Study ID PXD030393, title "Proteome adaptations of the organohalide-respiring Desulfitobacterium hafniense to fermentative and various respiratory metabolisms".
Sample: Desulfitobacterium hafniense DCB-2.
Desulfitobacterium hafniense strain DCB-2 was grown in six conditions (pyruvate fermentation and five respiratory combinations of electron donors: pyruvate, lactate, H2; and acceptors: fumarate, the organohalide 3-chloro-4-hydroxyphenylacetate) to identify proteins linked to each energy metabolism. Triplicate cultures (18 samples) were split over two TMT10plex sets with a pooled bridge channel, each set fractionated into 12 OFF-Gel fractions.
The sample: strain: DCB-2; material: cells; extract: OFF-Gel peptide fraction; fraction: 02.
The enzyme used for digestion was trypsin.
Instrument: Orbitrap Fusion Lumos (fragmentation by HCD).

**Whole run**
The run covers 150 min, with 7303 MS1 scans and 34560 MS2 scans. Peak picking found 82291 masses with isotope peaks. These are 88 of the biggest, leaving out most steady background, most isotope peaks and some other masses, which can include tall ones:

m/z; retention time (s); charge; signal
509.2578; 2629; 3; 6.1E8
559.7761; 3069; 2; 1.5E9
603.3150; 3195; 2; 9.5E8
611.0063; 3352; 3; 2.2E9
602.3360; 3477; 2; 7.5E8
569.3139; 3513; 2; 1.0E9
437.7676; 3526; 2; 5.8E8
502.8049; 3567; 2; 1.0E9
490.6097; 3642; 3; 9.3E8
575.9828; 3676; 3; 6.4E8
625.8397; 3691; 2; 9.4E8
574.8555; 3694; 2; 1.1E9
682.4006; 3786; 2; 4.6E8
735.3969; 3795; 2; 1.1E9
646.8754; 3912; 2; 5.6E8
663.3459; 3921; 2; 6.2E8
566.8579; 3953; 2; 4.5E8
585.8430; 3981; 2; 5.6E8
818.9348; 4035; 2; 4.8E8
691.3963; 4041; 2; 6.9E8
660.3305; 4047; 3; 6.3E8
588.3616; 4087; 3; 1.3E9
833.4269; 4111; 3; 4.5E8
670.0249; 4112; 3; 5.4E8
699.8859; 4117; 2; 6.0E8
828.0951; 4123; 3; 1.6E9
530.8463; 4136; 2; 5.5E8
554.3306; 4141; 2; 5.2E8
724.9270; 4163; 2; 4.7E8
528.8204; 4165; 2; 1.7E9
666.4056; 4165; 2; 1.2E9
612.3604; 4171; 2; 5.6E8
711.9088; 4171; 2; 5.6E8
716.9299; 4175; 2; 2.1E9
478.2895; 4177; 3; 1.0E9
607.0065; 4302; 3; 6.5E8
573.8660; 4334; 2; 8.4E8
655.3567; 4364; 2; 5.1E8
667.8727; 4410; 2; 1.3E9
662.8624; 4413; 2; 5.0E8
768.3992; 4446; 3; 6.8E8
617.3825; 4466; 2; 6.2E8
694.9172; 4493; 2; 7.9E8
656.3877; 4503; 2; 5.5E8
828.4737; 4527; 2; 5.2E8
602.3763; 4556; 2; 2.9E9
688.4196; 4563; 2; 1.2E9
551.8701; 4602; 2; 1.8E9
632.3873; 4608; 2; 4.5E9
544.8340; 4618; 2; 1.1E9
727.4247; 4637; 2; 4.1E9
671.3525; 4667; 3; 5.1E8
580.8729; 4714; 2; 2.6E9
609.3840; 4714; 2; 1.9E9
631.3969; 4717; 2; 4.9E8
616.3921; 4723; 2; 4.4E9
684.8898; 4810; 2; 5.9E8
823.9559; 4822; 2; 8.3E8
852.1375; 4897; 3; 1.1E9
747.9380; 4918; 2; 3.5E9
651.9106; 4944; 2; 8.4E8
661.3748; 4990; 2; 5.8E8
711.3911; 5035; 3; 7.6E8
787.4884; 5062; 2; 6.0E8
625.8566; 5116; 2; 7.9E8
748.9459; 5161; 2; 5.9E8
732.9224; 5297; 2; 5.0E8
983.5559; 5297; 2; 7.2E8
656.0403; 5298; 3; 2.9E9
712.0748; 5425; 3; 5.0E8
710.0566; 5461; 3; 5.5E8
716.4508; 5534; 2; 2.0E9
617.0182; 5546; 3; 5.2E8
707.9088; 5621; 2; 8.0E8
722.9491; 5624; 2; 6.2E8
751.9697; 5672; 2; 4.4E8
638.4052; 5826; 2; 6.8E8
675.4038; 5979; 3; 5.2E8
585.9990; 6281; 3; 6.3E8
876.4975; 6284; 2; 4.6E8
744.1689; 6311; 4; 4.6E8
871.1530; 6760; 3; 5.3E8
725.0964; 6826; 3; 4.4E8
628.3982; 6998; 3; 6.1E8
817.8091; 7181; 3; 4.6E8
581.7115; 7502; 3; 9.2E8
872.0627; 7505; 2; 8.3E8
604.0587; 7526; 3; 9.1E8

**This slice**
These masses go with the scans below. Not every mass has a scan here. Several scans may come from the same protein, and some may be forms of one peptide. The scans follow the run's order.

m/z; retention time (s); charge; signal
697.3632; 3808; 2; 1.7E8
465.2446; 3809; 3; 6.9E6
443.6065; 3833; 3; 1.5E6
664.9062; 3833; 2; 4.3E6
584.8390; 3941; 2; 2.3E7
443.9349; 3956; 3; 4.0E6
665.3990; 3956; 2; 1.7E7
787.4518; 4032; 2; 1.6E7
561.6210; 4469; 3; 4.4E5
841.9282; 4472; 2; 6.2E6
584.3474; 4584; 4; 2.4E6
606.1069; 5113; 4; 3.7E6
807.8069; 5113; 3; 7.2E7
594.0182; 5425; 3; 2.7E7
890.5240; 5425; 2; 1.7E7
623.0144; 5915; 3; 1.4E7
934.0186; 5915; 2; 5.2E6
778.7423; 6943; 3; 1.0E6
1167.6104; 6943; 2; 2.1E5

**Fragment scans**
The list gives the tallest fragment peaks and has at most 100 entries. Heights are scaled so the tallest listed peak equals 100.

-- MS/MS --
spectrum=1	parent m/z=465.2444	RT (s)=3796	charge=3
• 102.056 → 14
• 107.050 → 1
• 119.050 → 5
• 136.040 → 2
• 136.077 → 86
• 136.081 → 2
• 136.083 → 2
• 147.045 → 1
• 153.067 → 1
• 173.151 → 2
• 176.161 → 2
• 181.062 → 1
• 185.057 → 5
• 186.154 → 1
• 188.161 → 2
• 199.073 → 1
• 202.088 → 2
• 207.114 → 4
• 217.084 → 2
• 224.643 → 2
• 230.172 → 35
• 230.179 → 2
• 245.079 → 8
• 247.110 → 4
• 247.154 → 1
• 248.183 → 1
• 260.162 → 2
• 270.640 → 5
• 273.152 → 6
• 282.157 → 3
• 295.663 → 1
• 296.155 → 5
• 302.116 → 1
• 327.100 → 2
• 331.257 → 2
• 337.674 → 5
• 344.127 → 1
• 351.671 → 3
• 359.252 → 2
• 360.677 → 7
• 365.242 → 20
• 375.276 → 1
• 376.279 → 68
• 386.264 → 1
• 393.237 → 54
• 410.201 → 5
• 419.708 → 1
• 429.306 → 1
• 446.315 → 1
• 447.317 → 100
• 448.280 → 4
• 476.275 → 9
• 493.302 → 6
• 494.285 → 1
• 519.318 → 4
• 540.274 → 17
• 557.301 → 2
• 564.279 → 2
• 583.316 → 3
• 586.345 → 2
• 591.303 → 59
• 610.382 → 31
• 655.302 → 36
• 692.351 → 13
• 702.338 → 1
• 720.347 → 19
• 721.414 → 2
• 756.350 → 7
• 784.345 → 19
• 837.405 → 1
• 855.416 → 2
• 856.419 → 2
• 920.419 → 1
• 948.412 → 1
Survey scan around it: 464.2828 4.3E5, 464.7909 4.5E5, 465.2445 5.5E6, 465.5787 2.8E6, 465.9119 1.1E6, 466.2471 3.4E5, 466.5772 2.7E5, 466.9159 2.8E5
Matched peaks:
mz,ion
376.279,y1 +K(tmt)
447.317,y2 +A
610.382,y3 +Y
393.237,b1 +(tmt)-Y
540.274,b2 +M(ox)
655.302,b3 +D
784.345,b4 +E
359.252,y1-NH3
429.306,y2-H2O
721.414,y4-H2O
476.275,b2-CH4SO
591.303,b3-CH4SO
720.347,b4-CH4SO
365.242,a1
756.350,a4
217.084,internal-DE-CO
245.079,internal-DE
102.056,immonium E
136.077,immonium Y
230.172,tag ion
What it could be: {"(tmt)-YM(ox)DEYAK(tmt)": "very high"}
Protein: Pyruvate:ferredoxin oxidoreductase (Dhaf_0054, B8FY18)

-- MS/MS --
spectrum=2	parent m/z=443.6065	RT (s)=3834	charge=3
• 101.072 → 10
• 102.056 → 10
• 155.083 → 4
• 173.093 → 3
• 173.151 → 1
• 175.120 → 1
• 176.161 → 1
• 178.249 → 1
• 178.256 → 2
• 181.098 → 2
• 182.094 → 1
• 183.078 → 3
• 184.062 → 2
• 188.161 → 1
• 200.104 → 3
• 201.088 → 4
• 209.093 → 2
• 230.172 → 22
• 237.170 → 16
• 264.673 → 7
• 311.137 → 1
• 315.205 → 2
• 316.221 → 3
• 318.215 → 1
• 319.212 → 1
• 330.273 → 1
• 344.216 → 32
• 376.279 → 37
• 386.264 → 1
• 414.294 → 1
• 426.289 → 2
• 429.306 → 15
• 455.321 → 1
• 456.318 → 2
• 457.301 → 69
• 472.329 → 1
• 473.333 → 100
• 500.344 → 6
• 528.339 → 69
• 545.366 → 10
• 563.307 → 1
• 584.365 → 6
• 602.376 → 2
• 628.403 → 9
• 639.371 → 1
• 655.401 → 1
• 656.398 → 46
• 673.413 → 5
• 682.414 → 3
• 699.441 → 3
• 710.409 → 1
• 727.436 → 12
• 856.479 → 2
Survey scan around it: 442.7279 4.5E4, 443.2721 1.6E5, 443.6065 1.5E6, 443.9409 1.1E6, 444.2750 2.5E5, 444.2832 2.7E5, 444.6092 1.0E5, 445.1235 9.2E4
Matched peaks:
mz,ion
376.279,y1 +K(tmt)
473.333,y2 +P
237.170,y2++
602.376,y3 +E
673.413,y4 +A
344.216,b1 +(tmt)-N
457.301,b2 +L
528.339,b3 +A
656.398,b4 +Q
727.436,b5 +A
856.479,b6 +E
455.321,y2-H2O
584.365,y3-H2O
655.401,y4-H2O
639.371,b4-NH3
710.409,b5-NH3
316.221,a1
429.306,a2
500.344,a3
628.403,a4
699.441,a5
173.093,internal-AE-CO
183.078,internal-AE-H2O
200.104,internal-AQ
201.088,internal-AE
101.072,immonium Q
102.056,immonium E
230.172,tag ion
What it could be: {"(tmt)-NLAQAEPK(tmt)": "very high"}
Protein: Pyruvate:ferredoxin oxidoreductase (Dhaf_0054, B8FY18)

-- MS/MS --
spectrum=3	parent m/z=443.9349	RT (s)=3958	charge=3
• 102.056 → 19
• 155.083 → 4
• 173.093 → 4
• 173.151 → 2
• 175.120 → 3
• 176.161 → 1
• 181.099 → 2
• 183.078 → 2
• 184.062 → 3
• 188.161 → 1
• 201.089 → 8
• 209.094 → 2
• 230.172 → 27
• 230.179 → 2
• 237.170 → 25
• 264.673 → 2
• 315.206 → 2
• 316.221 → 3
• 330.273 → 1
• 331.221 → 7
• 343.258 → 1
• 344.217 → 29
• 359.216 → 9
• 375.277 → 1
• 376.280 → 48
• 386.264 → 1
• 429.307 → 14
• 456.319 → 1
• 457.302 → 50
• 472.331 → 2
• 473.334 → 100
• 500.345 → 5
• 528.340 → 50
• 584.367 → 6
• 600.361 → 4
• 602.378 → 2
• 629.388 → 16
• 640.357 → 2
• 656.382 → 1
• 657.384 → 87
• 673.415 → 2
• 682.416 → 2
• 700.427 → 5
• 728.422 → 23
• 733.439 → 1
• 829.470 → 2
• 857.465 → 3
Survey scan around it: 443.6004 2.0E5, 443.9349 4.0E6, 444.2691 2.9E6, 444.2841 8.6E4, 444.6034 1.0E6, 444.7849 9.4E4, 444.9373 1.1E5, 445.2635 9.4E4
Relative to scan 2, this peptide measures about 0.99 Da heavier. Recurring here: scan 2's b1, b2, b3, y1, y2, y2++, y3 and y4. Moved by the same mass: that scan's b4 to 657.384, b5 to 728.422, b6 to 857.465.
Matched peaks:
mz,ion
376.280,y1 +K(tmt)
473.334,y2 +P
237.170,y2++
602.378,y3 +E
673.415,y4 +A
344.217,b1 +(tmt)-N
457.302,b2 +L
528.340,b3 +A
657.384,b4 +Q(deam)
728.422,b5 +A
857.465,b6 +E
584.367,y3-H2O
656.382,y4-NH3
640.357,b4-NH3
316.221,a1
429.307,a2
500.345,a3
629.388,a4
700.427,a5
829.470,a6
173.093,internal-AQ(deam)-CO
201.089,internal-AQ(deam)
102.056,immonium E
230.172,tag ion
What it could be: {"(tmt)-NLAQ(deam)AEPK(tmt)": "very high"}
Protein: Pyruvate:ferredoxin oxidoreductase (Dhaf_0054, B8FY18)

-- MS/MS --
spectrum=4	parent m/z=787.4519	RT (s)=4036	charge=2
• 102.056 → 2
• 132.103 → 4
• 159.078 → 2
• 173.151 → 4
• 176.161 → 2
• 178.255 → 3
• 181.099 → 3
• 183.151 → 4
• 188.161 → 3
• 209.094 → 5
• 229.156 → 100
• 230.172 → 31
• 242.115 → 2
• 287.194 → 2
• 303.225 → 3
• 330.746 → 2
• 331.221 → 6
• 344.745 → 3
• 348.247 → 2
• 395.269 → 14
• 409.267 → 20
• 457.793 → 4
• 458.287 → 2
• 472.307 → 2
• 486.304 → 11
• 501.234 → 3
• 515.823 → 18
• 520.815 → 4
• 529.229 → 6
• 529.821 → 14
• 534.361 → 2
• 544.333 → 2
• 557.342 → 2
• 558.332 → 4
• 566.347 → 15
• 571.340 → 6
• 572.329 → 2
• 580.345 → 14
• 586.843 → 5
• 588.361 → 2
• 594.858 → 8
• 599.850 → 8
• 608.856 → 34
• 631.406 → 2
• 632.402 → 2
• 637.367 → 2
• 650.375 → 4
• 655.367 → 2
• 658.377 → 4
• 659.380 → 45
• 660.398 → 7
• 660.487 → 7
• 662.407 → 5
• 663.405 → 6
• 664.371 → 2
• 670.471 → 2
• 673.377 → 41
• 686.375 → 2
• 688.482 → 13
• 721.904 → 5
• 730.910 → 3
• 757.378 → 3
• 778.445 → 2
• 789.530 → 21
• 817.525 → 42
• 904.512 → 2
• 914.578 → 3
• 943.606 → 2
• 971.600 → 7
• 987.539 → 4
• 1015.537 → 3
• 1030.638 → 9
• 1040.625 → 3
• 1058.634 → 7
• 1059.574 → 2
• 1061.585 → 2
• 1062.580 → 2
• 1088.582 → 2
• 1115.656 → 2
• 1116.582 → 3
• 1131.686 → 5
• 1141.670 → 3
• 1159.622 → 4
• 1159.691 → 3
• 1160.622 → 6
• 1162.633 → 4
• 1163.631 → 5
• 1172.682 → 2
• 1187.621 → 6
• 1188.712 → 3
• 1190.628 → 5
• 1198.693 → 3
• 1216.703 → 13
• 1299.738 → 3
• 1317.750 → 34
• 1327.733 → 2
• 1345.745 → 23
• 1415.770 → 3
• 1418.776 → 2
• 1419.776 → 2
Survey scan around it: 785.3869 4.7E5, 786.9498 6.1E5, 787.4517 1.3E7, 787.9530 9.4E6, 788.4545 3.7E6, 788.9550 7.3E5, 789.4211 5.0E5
Matched peaks:
mz,ion
132.103,y1 +L
229.156,y2 +P
757.378,y8
331.221,b1 +(tmt)-T
688.482,b2 +K(tmt)
817.525,b3 +E
914.578,b4 +P
971.600,b5 +G
486.304,b5++
1058.634,b6 +S
529.821,b6++
1159.691,b7 +T
580.345,b7++
1216.703,b8 +G
608.856,b8++
1345.745,b9 +E
673.377,b9++
721.904,b10++ +P
670.471,b2-H2O
1040.625,b6-H2O
520.815,b6-H2O++
1141.670,b7-H2O
571.340,b7-H2O++
1198.693,b8-H2O
599.850,b8-H2O++
1327.733,b9-H2O
664.371,b9-H2O++
303.225,a1
660.487,a2
789.530,a3
943.606,a5
1030.638,a6
1131.686,a7
1188.712,a8
1317.750,a9
778.445,precursor-H2O++
159.078,internal-TG
242.115,internal-PGS
529.229,internal-PGSTGE
102.056,immonium E
230.172,tag ion
What it could be: {"(tmt)-TK(tmt)EPGSTGEPL": "very high"}
Protein: Pyruvate:ferredoxin oxidoreductase (Dhaf_0054, B8FY18)

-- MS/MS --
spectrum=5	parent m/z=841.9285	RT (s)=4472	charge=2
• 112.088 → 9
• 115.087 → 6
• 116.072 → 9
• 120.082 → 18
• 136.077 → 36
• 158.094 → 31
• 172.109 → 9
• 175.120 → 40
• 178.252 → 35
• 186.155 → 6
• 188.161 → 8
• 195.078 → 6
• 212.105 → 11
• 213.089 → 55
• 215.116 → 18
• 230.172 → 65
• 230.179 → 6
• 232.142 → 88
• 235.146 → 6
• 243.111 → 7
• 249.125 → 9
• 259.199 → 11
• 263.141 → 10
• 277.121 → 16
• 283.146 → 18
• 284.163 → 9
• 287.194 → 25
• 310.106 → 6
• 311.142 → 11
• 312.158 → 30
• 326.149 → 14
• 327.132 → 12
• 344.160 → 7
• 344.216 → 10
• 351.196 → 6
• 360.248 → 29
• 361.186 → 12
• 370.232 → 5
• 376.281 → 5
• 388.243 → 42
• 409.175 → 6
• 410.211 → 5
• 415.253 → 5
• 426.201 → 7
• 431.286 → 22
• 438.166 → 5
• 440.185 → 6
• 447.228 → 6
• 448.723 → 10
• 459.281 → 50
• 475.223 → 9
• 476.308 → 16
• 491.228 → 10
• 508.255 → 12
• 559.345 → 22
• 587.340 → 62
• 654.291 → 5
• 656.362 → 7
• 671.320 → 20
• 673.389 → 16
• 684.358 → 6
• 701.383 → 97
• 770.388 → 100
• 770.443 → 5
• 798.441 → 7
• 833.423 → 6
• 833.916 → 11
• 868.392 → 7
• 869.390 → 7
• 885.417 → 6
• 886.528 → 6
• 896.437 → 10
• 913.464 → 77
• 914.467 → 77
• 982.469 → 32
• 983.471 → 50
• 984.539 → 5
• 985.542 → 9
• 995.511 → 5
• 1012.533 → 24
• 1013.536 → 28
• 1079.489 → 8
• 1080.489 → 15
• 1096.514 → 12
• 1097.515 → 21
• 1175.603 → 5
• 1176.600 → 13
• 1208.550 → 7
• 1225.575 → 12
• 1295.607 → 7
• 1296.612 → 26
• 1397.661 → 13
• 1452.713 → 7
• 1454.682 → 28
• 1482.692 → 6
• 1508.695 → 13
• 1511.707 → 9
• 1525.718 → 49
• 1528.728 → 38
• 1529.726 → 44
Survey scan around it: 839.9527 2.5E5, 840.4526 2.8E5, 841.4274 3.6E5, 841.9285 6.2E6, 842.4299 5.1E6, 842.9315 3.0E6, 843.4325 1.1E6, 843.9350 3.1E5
Matched peaks:
mz,ion
175.120,y1 +R
232.142,y2 +G
361.186,y3 +Q(deam)
508.255,y4 +F
671.320,y5 +Y
770.388,y6 +V
885.417,y7 +D
982.469,y8 +P
1096.514,y9 +N
1295.607,y11 +AQ
287.194,b1 +(tmt)-G
388.243,b2 +T
459.281,b3 +A
587.340,b4 +Q
701.383,b5 +N
798.441,b6 +P
913.464,b7 +D
1012.533,b8 +V
1175.603,b9 +Y
158.094,y1-NH3
215.116,y2-NH3
344.160,y3-NH3
491.228,y4-NH3
654.291,y5-NH3
868.392,y7-NH3
1079.489,y9-NH3
370.232,b2-H2O
684.358,b5-NH3
896.437,b7-NH3
995.511,b8-NH3
259.199,a1
360.248,a2
431.286,a3
559.345,a4
673.389,a5
770.443,a6
984.539,a8
212.105,internal-NP
213.089,internal-PD
235.146,internal-VY-CO
243.111,internal-QN
249.125,internal-FQ(deam)-CO
263.141,internal-VY
277.121,internal-FQ(deam)
283.146,internal-YF-CO
311.142,internal-YF
312.158,internal-PDV
327.132,internal-NPD
410.211,internal-VYF
426.201,internal-NPDV
440.185,internal-YFQ(deam)
475.223,internal-PDVY
112.088,immonium R-NH3
120.082,immonium F
136.077,immonium Y
230.172,tag ion
869.390,y7-NH3 isotope
914.467,b7 isotope
1013.536,b8 isotope
What it could be: {"(tmt)-GTAQNPDVYFQ(deam)GR": "very high"}
Protein: Pyruvate:ferredoxin oxidoreductase (Dhaf_0054, B8FY18)

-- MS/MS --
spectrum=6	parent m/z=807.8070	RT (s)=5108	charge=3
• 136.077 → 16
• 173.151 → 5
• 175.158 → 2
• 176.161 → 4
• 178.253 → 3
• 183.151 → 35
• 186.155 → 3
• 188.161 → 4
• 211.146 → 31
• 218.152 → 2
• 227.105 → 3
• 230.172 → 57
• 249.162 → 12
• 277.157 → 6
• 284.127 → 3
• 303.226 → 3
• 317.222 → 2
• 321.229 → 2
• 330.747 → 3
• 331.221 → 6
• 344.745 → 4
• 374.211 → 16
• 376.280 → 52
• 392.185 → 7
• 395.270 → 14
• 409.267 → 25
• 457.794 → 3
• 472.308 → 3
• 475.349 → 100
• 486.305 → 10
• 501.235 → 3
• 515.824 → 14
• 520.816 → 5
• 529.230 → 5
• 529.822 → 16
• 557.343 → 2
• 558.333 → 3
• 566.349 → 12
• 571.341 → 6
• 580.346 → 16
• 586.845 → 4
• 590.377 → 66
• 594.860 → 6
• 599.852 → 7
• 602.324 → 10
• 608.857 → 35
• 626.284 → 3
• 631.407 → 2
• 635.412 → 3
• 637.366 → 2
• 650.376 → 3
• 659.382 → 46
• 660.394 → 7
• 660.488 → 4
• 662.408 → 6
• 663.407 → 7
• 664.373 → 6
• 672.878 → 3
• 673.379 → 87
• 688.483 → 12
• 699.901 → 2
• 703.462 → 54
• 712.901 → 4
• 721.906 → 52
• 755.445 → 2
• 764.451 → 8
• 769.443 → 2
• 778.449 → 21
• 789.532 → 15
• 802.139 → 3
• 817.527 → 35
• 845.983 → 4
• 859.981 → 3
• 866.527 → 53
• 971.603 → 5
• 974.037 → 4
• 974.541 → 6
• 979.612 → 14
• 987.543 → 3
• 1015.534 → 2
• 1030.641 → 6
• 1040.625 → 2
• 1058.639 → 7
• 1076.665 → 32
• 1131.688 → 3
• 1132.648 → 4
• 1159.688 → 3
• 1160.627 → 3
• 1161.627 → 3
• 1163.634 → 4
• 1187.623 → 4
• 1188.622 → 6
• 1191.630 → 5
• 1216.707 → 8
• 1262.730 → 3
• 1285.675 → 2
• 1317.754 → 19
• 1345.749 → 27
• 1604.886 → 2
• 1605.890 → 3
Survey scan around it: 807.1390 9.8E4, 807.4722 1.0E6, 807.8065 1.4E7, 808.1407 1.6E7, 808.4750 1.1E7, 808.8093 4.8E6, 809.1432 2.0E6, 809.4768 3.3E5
Against scan 4, the neutral mass is about 847.51 Da heavier. Shared peaks include that scan's b6++, b7, b7++, b8, b8++, b9, b9++ and b10++. Shifted by that mass: that scan's y1 to 979.612 (y6 here), y2 to 1076.665 (y7 here), y8 to 1604.886 (y13 here).
Matched peaks:
mz,ion
376.280,y1 +K(tmt)
475.349,y2 +V
590.377,y3 +D
703.462,y4 +L
866.527,y5 +Y
979.612,y6 +L
1076.665,y7 +P
1262.730,y9 +GE
1604.886,y13
331.221,b1 +(tmt)-T
688.483,b2 +K(tmt)
344.745,b2++
817.527,b3 +E
409.267,b3++
457.794,b4++ +P
971.603,b5 +G
486.305,b5++
1058.639,b6 +S
529.822,b6++
1159.688,b7 +T
580.346,b7++
1216.707,b8 +G
608.857,b8++
1345.749,b9 +E
673.379,b9++
721.906,b10++ +P
778.449,b11++ +L
859.981,b12++ +Y
974.037,b14++ +LD
1040.625,b6-H2O
520.816,b6-H2O++
571.341,b7-H2O++
599.852,b8-H2O++
664.373,b9-H2O++
712.901,b10-H2O++
769.443,b11-H2O++
303.226,a1
660.488,a2
789.532,a3
1030.641,a6
1131.688,a7
1317.754,a9
802.139,precursor-NH3+++
183.151,internal-PL-CO
211.146,internal-PL
227.105,internal-EP
249.162,internal-LY-CO
277.157,internal-LY
284.127,internal-EPG
374.211,internal-PLY
392.185,internal-YLD
529.230,internal-PGSTGE
602.324,internal-PLYLD
136.077,immonium Y
230.172,tag ion
974.541,b14++ isotope
1605.890,y13 isotope
What it could be: {"(tmt)-TK(tmt)EPGSTGEPLYLDVK(tmt)": "very high"}
Protein: Pyruvate:ferredoxin oxidoreductase (Dhaf_0054, B8FY18)

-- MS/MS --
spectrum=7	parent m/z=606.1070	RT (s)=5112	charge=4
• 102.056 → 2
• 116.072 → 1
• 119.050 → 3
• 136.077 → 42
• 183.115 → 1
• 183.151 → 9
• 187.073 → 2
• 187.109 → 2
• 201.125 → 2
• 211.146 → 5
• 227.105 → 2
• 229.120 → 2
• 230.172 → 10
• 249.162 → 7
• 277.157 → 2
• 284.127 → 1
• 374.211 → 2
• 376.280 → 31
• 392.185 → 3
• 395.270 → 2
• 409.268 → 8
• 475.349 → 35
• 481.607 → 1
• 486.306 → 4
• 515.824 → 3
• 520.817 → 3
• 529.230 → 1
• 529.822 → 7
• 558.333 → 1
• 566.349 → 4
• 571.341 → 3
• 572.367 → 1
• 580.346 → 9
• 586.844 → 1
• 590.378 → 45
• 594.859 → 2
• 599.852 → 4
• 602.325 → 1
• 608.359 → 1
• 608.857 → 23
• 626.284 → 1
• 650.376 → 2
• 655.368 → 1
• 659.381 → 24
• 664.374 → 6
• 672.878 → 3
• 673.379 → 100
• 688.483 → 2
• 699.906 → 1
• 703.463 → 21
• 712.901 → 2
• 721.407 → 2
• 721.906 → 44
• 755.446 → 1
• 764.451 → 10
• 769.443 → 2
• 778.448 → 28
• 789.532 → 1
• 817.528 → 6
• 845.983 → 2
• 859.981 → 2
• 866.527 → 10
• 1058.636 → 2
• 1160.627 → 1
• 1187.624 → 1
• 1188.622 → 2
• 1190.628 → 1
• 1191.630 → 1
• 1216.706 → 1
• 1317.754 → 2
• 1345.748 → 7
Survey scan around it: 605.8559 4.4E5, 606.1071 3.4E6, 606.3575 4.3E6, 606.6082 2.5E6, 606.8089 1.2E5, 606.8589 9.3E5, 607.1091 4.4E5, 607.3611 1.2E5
Same neutral mass as scan 6, in a different charge state and at about the same time. The peaks in common include that scan's b10++, b11++, b12++, y1, y2, y3, y4 and y5.
Matched peaks:
mz,ion
376.280,y1 +K(tmt)
475.349,y2 +V
590.378,y3 +D
703.463,y4 +L
866.527,y5 +Y
688.483,b2 +(tmt)-TK(tmt)
817.528,b3 +E
409.268,b3++
486.306,b5++ +PG
1058.636,b6 +S
529.822,b6++
580.346,b7++ +T
1216.706,b8 +G
608.857,b8++
1345.748,b9 +E
673.379,b9++
721.906,b10++ +P
778.448,b11++ +L
859.981,b12++ +Y
572.367,y3-H2O
520.817,b6-H2O++
571.341,b7-H2O++
599.852,b8-H2O++
664.374,b9-H2O++
712.901,b10-H2O++
769.443,b11-H2O++
789.532,a3
1317.754,a9
183.151,internal-PL-CO
187.073,internal-GE
201.125,internal-LD-CO
211.146,internal-PL
227.105,internal-EP
229.120,internal-LD
249.162,internal-LY-CO
277.157,internal-LY
284.127,internal-EPG
374.211,internal-PLY
392.185,internal-YLD
529.230,internal-PGSTGE
602.325,internal-PLYLD
102.056,immonium E
136.077,immonium Y
230.172,tag ion
What it could be: {"(tmt)-TK(tmt)EPGSTGEPLYLDVK(tmt)": "very high"}
Protein: Pyruvate:ferredoxin oxidoreductase (Dhaf_0054, B8FY18)

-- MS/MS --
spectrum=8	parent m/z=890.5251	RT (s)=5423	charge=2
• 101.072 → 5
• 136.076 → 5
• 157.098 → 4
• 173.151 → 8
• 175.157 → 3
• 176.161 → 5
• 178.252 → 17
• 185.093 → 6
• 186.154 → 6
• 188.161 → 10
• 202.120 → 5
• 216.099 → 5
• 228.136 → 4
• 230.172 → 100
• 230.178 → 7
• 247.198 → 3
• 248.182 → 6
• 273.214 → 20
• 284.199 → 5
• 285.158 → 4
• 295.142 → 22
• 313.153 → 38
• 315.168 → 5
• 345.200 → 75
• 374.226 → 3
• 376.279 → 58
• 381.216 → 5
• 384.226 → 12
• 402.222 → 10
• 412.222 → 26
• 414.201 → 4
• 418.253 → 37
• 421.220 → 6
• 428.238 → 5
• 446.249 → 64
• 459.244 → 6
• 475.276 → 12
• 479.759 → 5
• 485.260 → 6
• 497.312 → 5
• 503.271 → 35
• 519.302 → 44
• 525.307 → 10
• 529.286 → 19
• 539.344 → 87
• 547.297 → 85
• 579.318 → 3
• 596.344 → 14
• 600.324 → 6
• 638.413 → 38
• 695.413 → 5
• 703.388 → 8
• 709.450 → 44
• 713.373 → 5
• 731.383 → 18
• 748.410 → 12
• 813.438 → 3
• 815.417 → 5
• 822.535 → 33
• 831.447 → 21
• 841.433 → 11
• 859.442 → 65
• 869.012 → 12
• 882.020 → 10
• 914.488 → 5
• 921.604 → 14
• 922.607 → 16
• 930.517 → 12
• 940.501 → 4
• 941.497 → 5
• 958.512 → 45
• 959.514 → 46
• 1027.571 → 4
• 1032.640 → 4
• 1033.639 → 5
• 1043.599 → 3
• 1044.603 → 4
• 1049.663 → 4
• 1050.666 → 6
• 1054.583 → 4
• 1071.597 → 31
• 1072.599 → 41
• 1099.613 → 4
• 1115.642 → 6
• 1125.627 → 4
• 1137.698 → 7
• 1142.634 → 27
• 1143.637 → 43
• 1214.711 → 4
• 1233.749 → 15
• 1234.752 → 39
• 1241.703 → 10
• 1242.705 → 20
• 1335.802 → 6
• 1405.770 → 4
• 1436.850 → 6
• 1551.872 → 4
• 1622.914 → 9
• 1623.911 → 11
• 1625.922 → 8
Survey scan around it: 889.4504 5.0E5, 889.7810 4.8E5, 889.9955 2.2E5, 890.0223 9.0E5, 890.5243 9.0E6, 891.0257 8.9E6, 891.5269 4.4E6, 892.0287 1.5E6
Matched peaks:
mz,ion
376.279,y1 +K(tmt)
539.344,y2 +Y
638.413,y3 +V
709.450,y4 +A
822.535,y5 +L
921.604,y6 +V
1049.663,y7 +Q
1233.749,y9 +PS
345.200,b1 +(tmt)-D
446.249,b2 +T
547.297,b3 +T
731.383,b5 +PS
859.442,b6 +Q
958.512,b7 +V
1071.597,b8 +L
1142.634,b9 +A
1241.703,b10 +V
1032.640,y7-NH3
428.238,b2-H2O
529.286,b3-H2O
713.373,b5-H2O
841.433,b6-H2O
940.501,b7-H2O
418.253,a2
519.302,a3
703.388,a5
831.447,a6
930.517,a7
1043.599,a8
157.098,internal-PS-CO
185.093,internal-PS
216.099,internal-SQ
228.136,internal-QV
284.199,internal-VLA
295.142,internal-PSQ-H2O
313.153,internal-PSQ
315.168,internal-SQV
412.222,internal-PSQV
414.201,internal-TPSQ
525.307,internal-PSQVL
596.344,internal-PSQVLA
101.072,immonium Q
136.076,immonium Y
230.172,tag ion
922.607,y6 isotope
959.514,b7 isotope
1044.603,a8 isotope
1072.599,b8 isotope
What it could be: {"(tmt)-DTTPSQVLAVYK(tmt)": "very high"}
Protein: Pyruvate:ferredoxin oxidoreductase (Dhaf_0054, B8FY18)

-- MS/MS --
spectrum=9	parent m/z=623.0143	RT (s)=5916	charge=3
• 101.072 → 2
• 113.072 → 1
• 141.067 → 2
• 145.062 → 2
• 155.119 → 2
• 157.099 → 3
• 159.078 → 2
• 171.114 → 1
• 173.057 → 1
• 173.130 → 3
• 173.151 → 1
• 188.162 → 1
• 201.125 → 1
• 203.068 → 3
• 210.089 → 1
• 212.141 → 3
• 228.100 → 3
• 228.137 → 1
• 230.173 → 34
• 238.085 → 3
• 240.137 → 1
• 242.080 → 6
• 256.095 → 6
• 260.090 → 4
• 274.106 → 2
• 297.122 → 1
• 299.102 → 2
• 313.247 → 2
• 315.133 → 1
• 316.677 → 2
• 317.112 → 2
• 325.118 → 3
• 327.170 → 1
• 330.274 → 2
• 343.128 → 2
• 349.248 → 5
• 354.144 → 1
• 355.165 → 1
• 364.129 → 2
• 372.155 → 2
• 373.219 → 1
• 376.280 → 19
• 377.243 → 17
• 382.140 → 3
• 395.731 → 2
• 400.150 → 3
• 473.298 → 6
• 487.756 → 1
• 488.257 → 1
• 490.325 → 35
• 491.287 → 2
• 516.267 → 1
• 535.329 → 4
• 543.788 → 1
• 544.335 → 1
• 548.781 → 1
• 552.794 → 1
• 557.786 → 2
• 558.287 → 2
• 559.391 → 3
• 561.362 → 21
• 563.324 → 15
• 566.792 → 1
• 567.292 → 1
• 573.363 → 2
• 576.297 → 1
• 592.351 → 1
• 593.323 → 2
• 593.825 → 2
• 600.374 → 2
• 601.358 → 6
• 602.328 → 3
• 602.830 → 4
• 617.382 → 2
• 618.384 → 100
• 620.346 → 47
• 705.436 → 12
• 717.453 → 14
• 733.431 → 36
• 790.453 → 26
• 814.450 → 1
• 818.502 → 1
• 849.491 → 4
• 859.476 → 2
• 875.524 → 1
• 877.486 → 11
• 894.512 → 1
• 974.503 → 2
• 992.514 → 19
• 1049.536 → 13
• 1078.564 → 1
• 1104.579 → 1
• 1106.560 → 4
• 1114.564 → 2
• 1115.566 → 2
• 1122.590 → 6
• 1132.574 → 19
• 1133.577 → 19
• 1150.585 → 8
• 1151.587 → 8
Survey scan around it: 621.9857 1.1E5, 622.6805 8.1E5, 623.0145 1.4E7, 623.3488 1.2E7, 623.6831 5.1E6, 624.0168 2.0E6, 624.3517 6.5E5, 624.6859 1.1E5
Matched peaks:
mz,ion
376.280,y1 +K(tmt)
490.325,y2 +N
561.362,y3 +A
618.384,y4 +G
717.453,y5 +V
818.502,y6 +T
875.524,y7 +G
377.243,b1 +(tmt)-F
563.324,b2 +W
620.346,b3 +G
733.431,b4 +L
790.453,b5 +G
877.486,b6 +S
992.514,b7 +D
1049.536,b8 +G
1150.585,b9 +T
473.298,y2-NH3
544.335,y3-NH3
600.374,y4-H2O
601.358,y4-NH3
859.476,b6-H2O
974.503,b7-H2O
1132.574,b9-H2O
349.248,a1
535.329,a2
592.351,a3
705.436,a4
849.491,a6
1122.590,a9
141.067,internal-GT-H2O
145.062,internal-GS
157.099,internal-VG
159.078,internal-GT
171.114,internal-GL
173.057,internal-DG
173.130,internal-TV-CO
201.125,internal-TV
203.068,internal-SD
228.137,internal-GLG
242.080,internal-GSD-H2O
256.095,internal-DGT-H2O
260.090,internal-GSD
274.106,internal-DGT
317.112,internal-GSDG
230.173,tag ion
1133.577,b9-H2O isotope
1151.587,b9 isotope
What it could be: {"(tmt)-FWGLGSDGTVGANK(tmt)": "very high"}
Protein: Pyruvate:ferredoxin oxidoreductase (Dhaf_0054, B8FY18)

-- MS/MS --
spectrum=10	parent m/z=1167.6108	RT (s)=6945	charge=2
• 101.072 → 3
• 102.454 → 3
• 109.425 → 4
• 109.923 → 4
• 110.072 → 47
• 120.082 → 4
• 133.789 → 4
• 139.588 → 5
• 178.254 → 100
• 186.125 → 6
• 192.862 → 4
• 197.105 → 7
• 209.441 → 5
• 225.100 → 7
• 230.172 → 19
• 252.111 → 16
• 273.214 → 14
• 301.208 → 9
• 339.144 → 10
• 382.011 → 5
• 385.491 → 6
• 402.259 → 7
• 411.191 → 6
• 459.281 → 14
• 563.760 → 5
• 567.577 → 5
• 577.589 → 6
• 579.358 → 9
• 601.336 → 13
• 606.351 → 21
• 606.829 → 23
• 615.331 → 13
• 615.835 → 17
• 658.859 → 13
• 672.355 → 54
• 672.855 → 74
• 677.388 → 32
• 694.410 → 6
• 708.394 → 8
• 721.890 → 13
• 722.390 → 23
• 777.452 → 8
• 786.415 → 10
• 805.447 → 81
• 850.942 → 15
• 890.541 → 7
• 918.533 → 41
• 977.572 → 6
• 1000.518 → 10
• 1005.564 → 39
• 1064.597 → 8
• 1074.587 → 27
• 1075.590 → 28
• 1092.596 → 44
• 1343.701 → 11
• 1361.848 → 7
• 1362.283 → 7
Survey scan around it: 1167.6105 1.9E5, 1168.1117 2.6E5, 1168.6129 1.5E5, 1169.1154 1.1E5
Matched peaks:
mz,ion
301.208,b1 +(tmt)-A
402.259,b2 +T
459.281,b3 +G
606.351,b4 +F
677.388,b5 +A
805.447,b6 +Q
918.533,b7 +L
1005.564,b8 +S
1092.596,b9 +S
615.331,b10++ +H
1343.701,b11 +N
672.355,b11++
721.890,b12++ +V
1074.587,b9-H2O
273.214,a1
777.452,a6
890.541,a7
977.572,a8
1064.597,a9
197.105,internal-SH-CO
225.100,internal-SH
252.111,internal-HN
339.144,internal-SHN
101.072,immonium Q
110.072,immonium H
120.082,immonium F
230.172,tag ion
615.835,b10++ isotope
672.855,b11++ isotope
722.390,b12++ isotope
1075.590,b9-H2O isotope
What it could be: {"(tmt)-ATGFAQLSSHNVQEALDLGF": "very high"}
Protein: Pyruvate:ferredoxin oxidoreductase (Dhaf_0054, B8FY18)

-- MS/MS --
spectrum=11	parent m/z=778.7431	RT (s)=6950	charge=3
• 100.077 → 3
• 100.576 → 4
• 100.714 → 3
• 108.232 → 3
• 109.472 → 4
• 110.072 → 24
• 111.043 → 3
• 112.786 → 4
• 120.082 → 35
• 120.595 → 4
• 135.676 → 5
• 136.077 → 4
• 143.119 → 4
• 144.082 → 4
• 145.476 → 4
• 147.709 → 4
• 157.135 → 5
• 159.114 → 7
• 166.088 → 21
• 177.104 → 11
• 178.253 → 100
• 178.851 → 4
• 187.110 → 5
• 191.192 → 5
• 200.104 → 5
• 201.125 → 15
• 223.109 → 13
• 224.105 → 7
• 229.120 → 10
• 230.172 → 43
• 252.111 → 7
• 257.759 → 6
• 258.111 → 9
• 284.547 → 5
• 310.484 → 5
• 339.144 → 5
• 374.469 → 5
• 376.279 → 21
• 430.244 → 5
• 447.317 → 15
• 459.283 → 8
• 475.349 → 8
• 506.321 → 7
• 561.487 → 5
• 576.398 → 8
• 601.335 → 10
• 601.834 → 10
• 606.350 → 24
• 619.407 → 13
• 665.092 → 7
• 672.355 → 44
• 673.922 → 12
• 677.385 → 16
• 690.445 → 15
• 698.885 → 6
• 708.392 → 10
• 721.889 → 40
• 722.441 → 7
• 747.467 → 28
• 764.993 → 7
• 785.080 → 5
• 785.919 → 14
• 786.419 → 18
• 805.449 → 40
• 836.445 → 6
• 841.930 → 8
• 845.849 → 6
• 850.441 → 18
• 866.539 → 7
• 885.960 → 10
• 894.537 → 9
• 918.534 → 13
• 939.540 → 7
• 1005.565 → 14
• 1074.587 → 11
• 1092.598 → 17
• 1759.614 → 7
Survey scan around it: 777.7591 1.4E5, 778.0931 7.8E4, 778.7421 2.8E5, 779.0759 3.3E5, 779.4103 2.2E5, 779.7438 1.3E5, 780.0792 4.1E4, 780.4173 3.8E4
Same neutral mass as scan 10, at another charge and at about the same time. The peaks in common include that scan's b4, b5, b6, b7, b8, b9, b11++ and b12++.
Matched peaks:
mz,ion
166.088,y1 +F
223.109,y2 +G
459.283,b3 +(tmt)-ATG
606.350,b4 +F
677.385,b5 +A
805.449,b6 +Q
918.534,b7 +L
1005.565,b8 +S
1092.598,b9 +S
672.355,b11++ +HN
721.889,b12++ +V
785.919,b13++ +Q
850.441,b14++ +E
885.960,b15++ +A
1074.587,b9-H2O
841.930,b14-NH3++
339.144,internal-SHN
110.072,immonium H
120.082,immonium F
230.172,tag ion
786.419,b13++ isotope
What it could be: {"(tmt)-ATGFAQLSSHNVQEALDLGF": "very high"}
Protein: Pyruvate:ferredoxin oxidoreductase (Dhaf_0054, B8FY18)

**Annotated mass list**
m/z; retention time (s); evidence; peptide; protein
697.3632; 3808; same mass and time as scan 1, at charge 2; (tmt)-YM(ox)DEYAK(tmt); Pyruvate:ferredoxin oxidoreductase (B8FY18)
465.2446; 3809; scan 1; (tmt)-YM(ox)DEYAK(tmt); Pyruvate:ferredoxin oxidoreductase (B8FY18)
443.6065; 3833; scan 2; (tmt)-NLAQAEPK(tmt); Pyruvate:ferredoxin oxidoreductase (B8FY18)
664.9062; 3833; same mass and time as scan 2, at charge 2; (tmt)-NLAQAEPK(tmt); Pyruvate:ferredoxin oxidoreductase (B8FY18)
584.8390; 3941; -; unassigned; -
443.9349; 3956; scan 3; (tmt)-NLAQ(deam)AEPK(tmt); Pyruvate:ferredoxin oxidoreductase (B8FY18)
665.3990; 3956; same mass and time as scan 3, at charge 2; (tmt)-NLAQ(deam)AEPK(tmt); Pyruvate:ferredoxin oxidoreductase (B8FY18)
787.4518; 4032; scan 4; (tmt)-TK(tmt)EPGSTGEPL; Pyruvate:ferredoxin oxidoreductase (B8FY18)
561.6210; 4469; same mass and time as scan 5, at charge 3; (tmt)-GTAQNPDVYFQ(deam)GR; Pyruvate:ferredoxin oxidoreductase (B8FY18)
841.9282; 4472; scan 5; (tmt)-GTAQNPDVYFQ(deam)GR; Pyruvate:ferredoxin oxidoreductase (B8FY18)
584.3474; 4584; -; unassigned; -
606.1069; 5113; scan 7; (tmt)-TK(tmt)EPGSTGEPLYLDVK(tmt); Pyruvate:ferredoxin oxidoreductase (B8FY18)
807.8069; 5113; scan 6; (tmt)-TK(tmt)EPGSTGEPLYLDVK(tmt); Pyruvate:ferredoxin oxidoreductase (B8FY18)
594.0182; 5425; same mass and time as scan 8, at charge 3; (tmt)-DTTPSQVLAVYK(tmt); Pyruvate:ferredoxin oxidoreductase (B8FY18)
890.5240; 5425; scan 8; (tmt)-DTTPSQVLAVYK(tmt); Pyruvate:ferredoxin oxidoreductase (B8FY18)
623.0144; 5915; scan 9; (tmt)-FWGLGSDGTVGANK(tmt); Pyruvate:ferredoxin oxidoreductase (B8FY18)
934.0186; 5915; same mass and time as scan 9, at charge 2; (tmt)-FWGLGSDGTVGANK(tmt); Pyruvate:ferredoxin oxidoreductase (B8FY18)
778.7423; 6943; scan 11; (tmt)-ATGFAQLSSHNVQEALDLGF; Pyruvate:ferredoxin oxidoreductase (B8FY18)
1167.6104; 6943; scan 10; (tmt)-ATGFAQLSSHNVQEALDLGF; Pyruvate:ferredoxin oxidoreductase (B8FY18)

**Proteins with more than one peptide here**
- Scans 1, 2, 3, 4, 5, 6, 7, 8, 9, 10 and 11: 8 peptides of Pyruvate:ferredoxin oxidoreductase (Dhaf_0054, B8FY18). These scans cover residues 134-153, 216-228, 245-251, 329-344, 367-386 and 420-433 of its 1176 residues.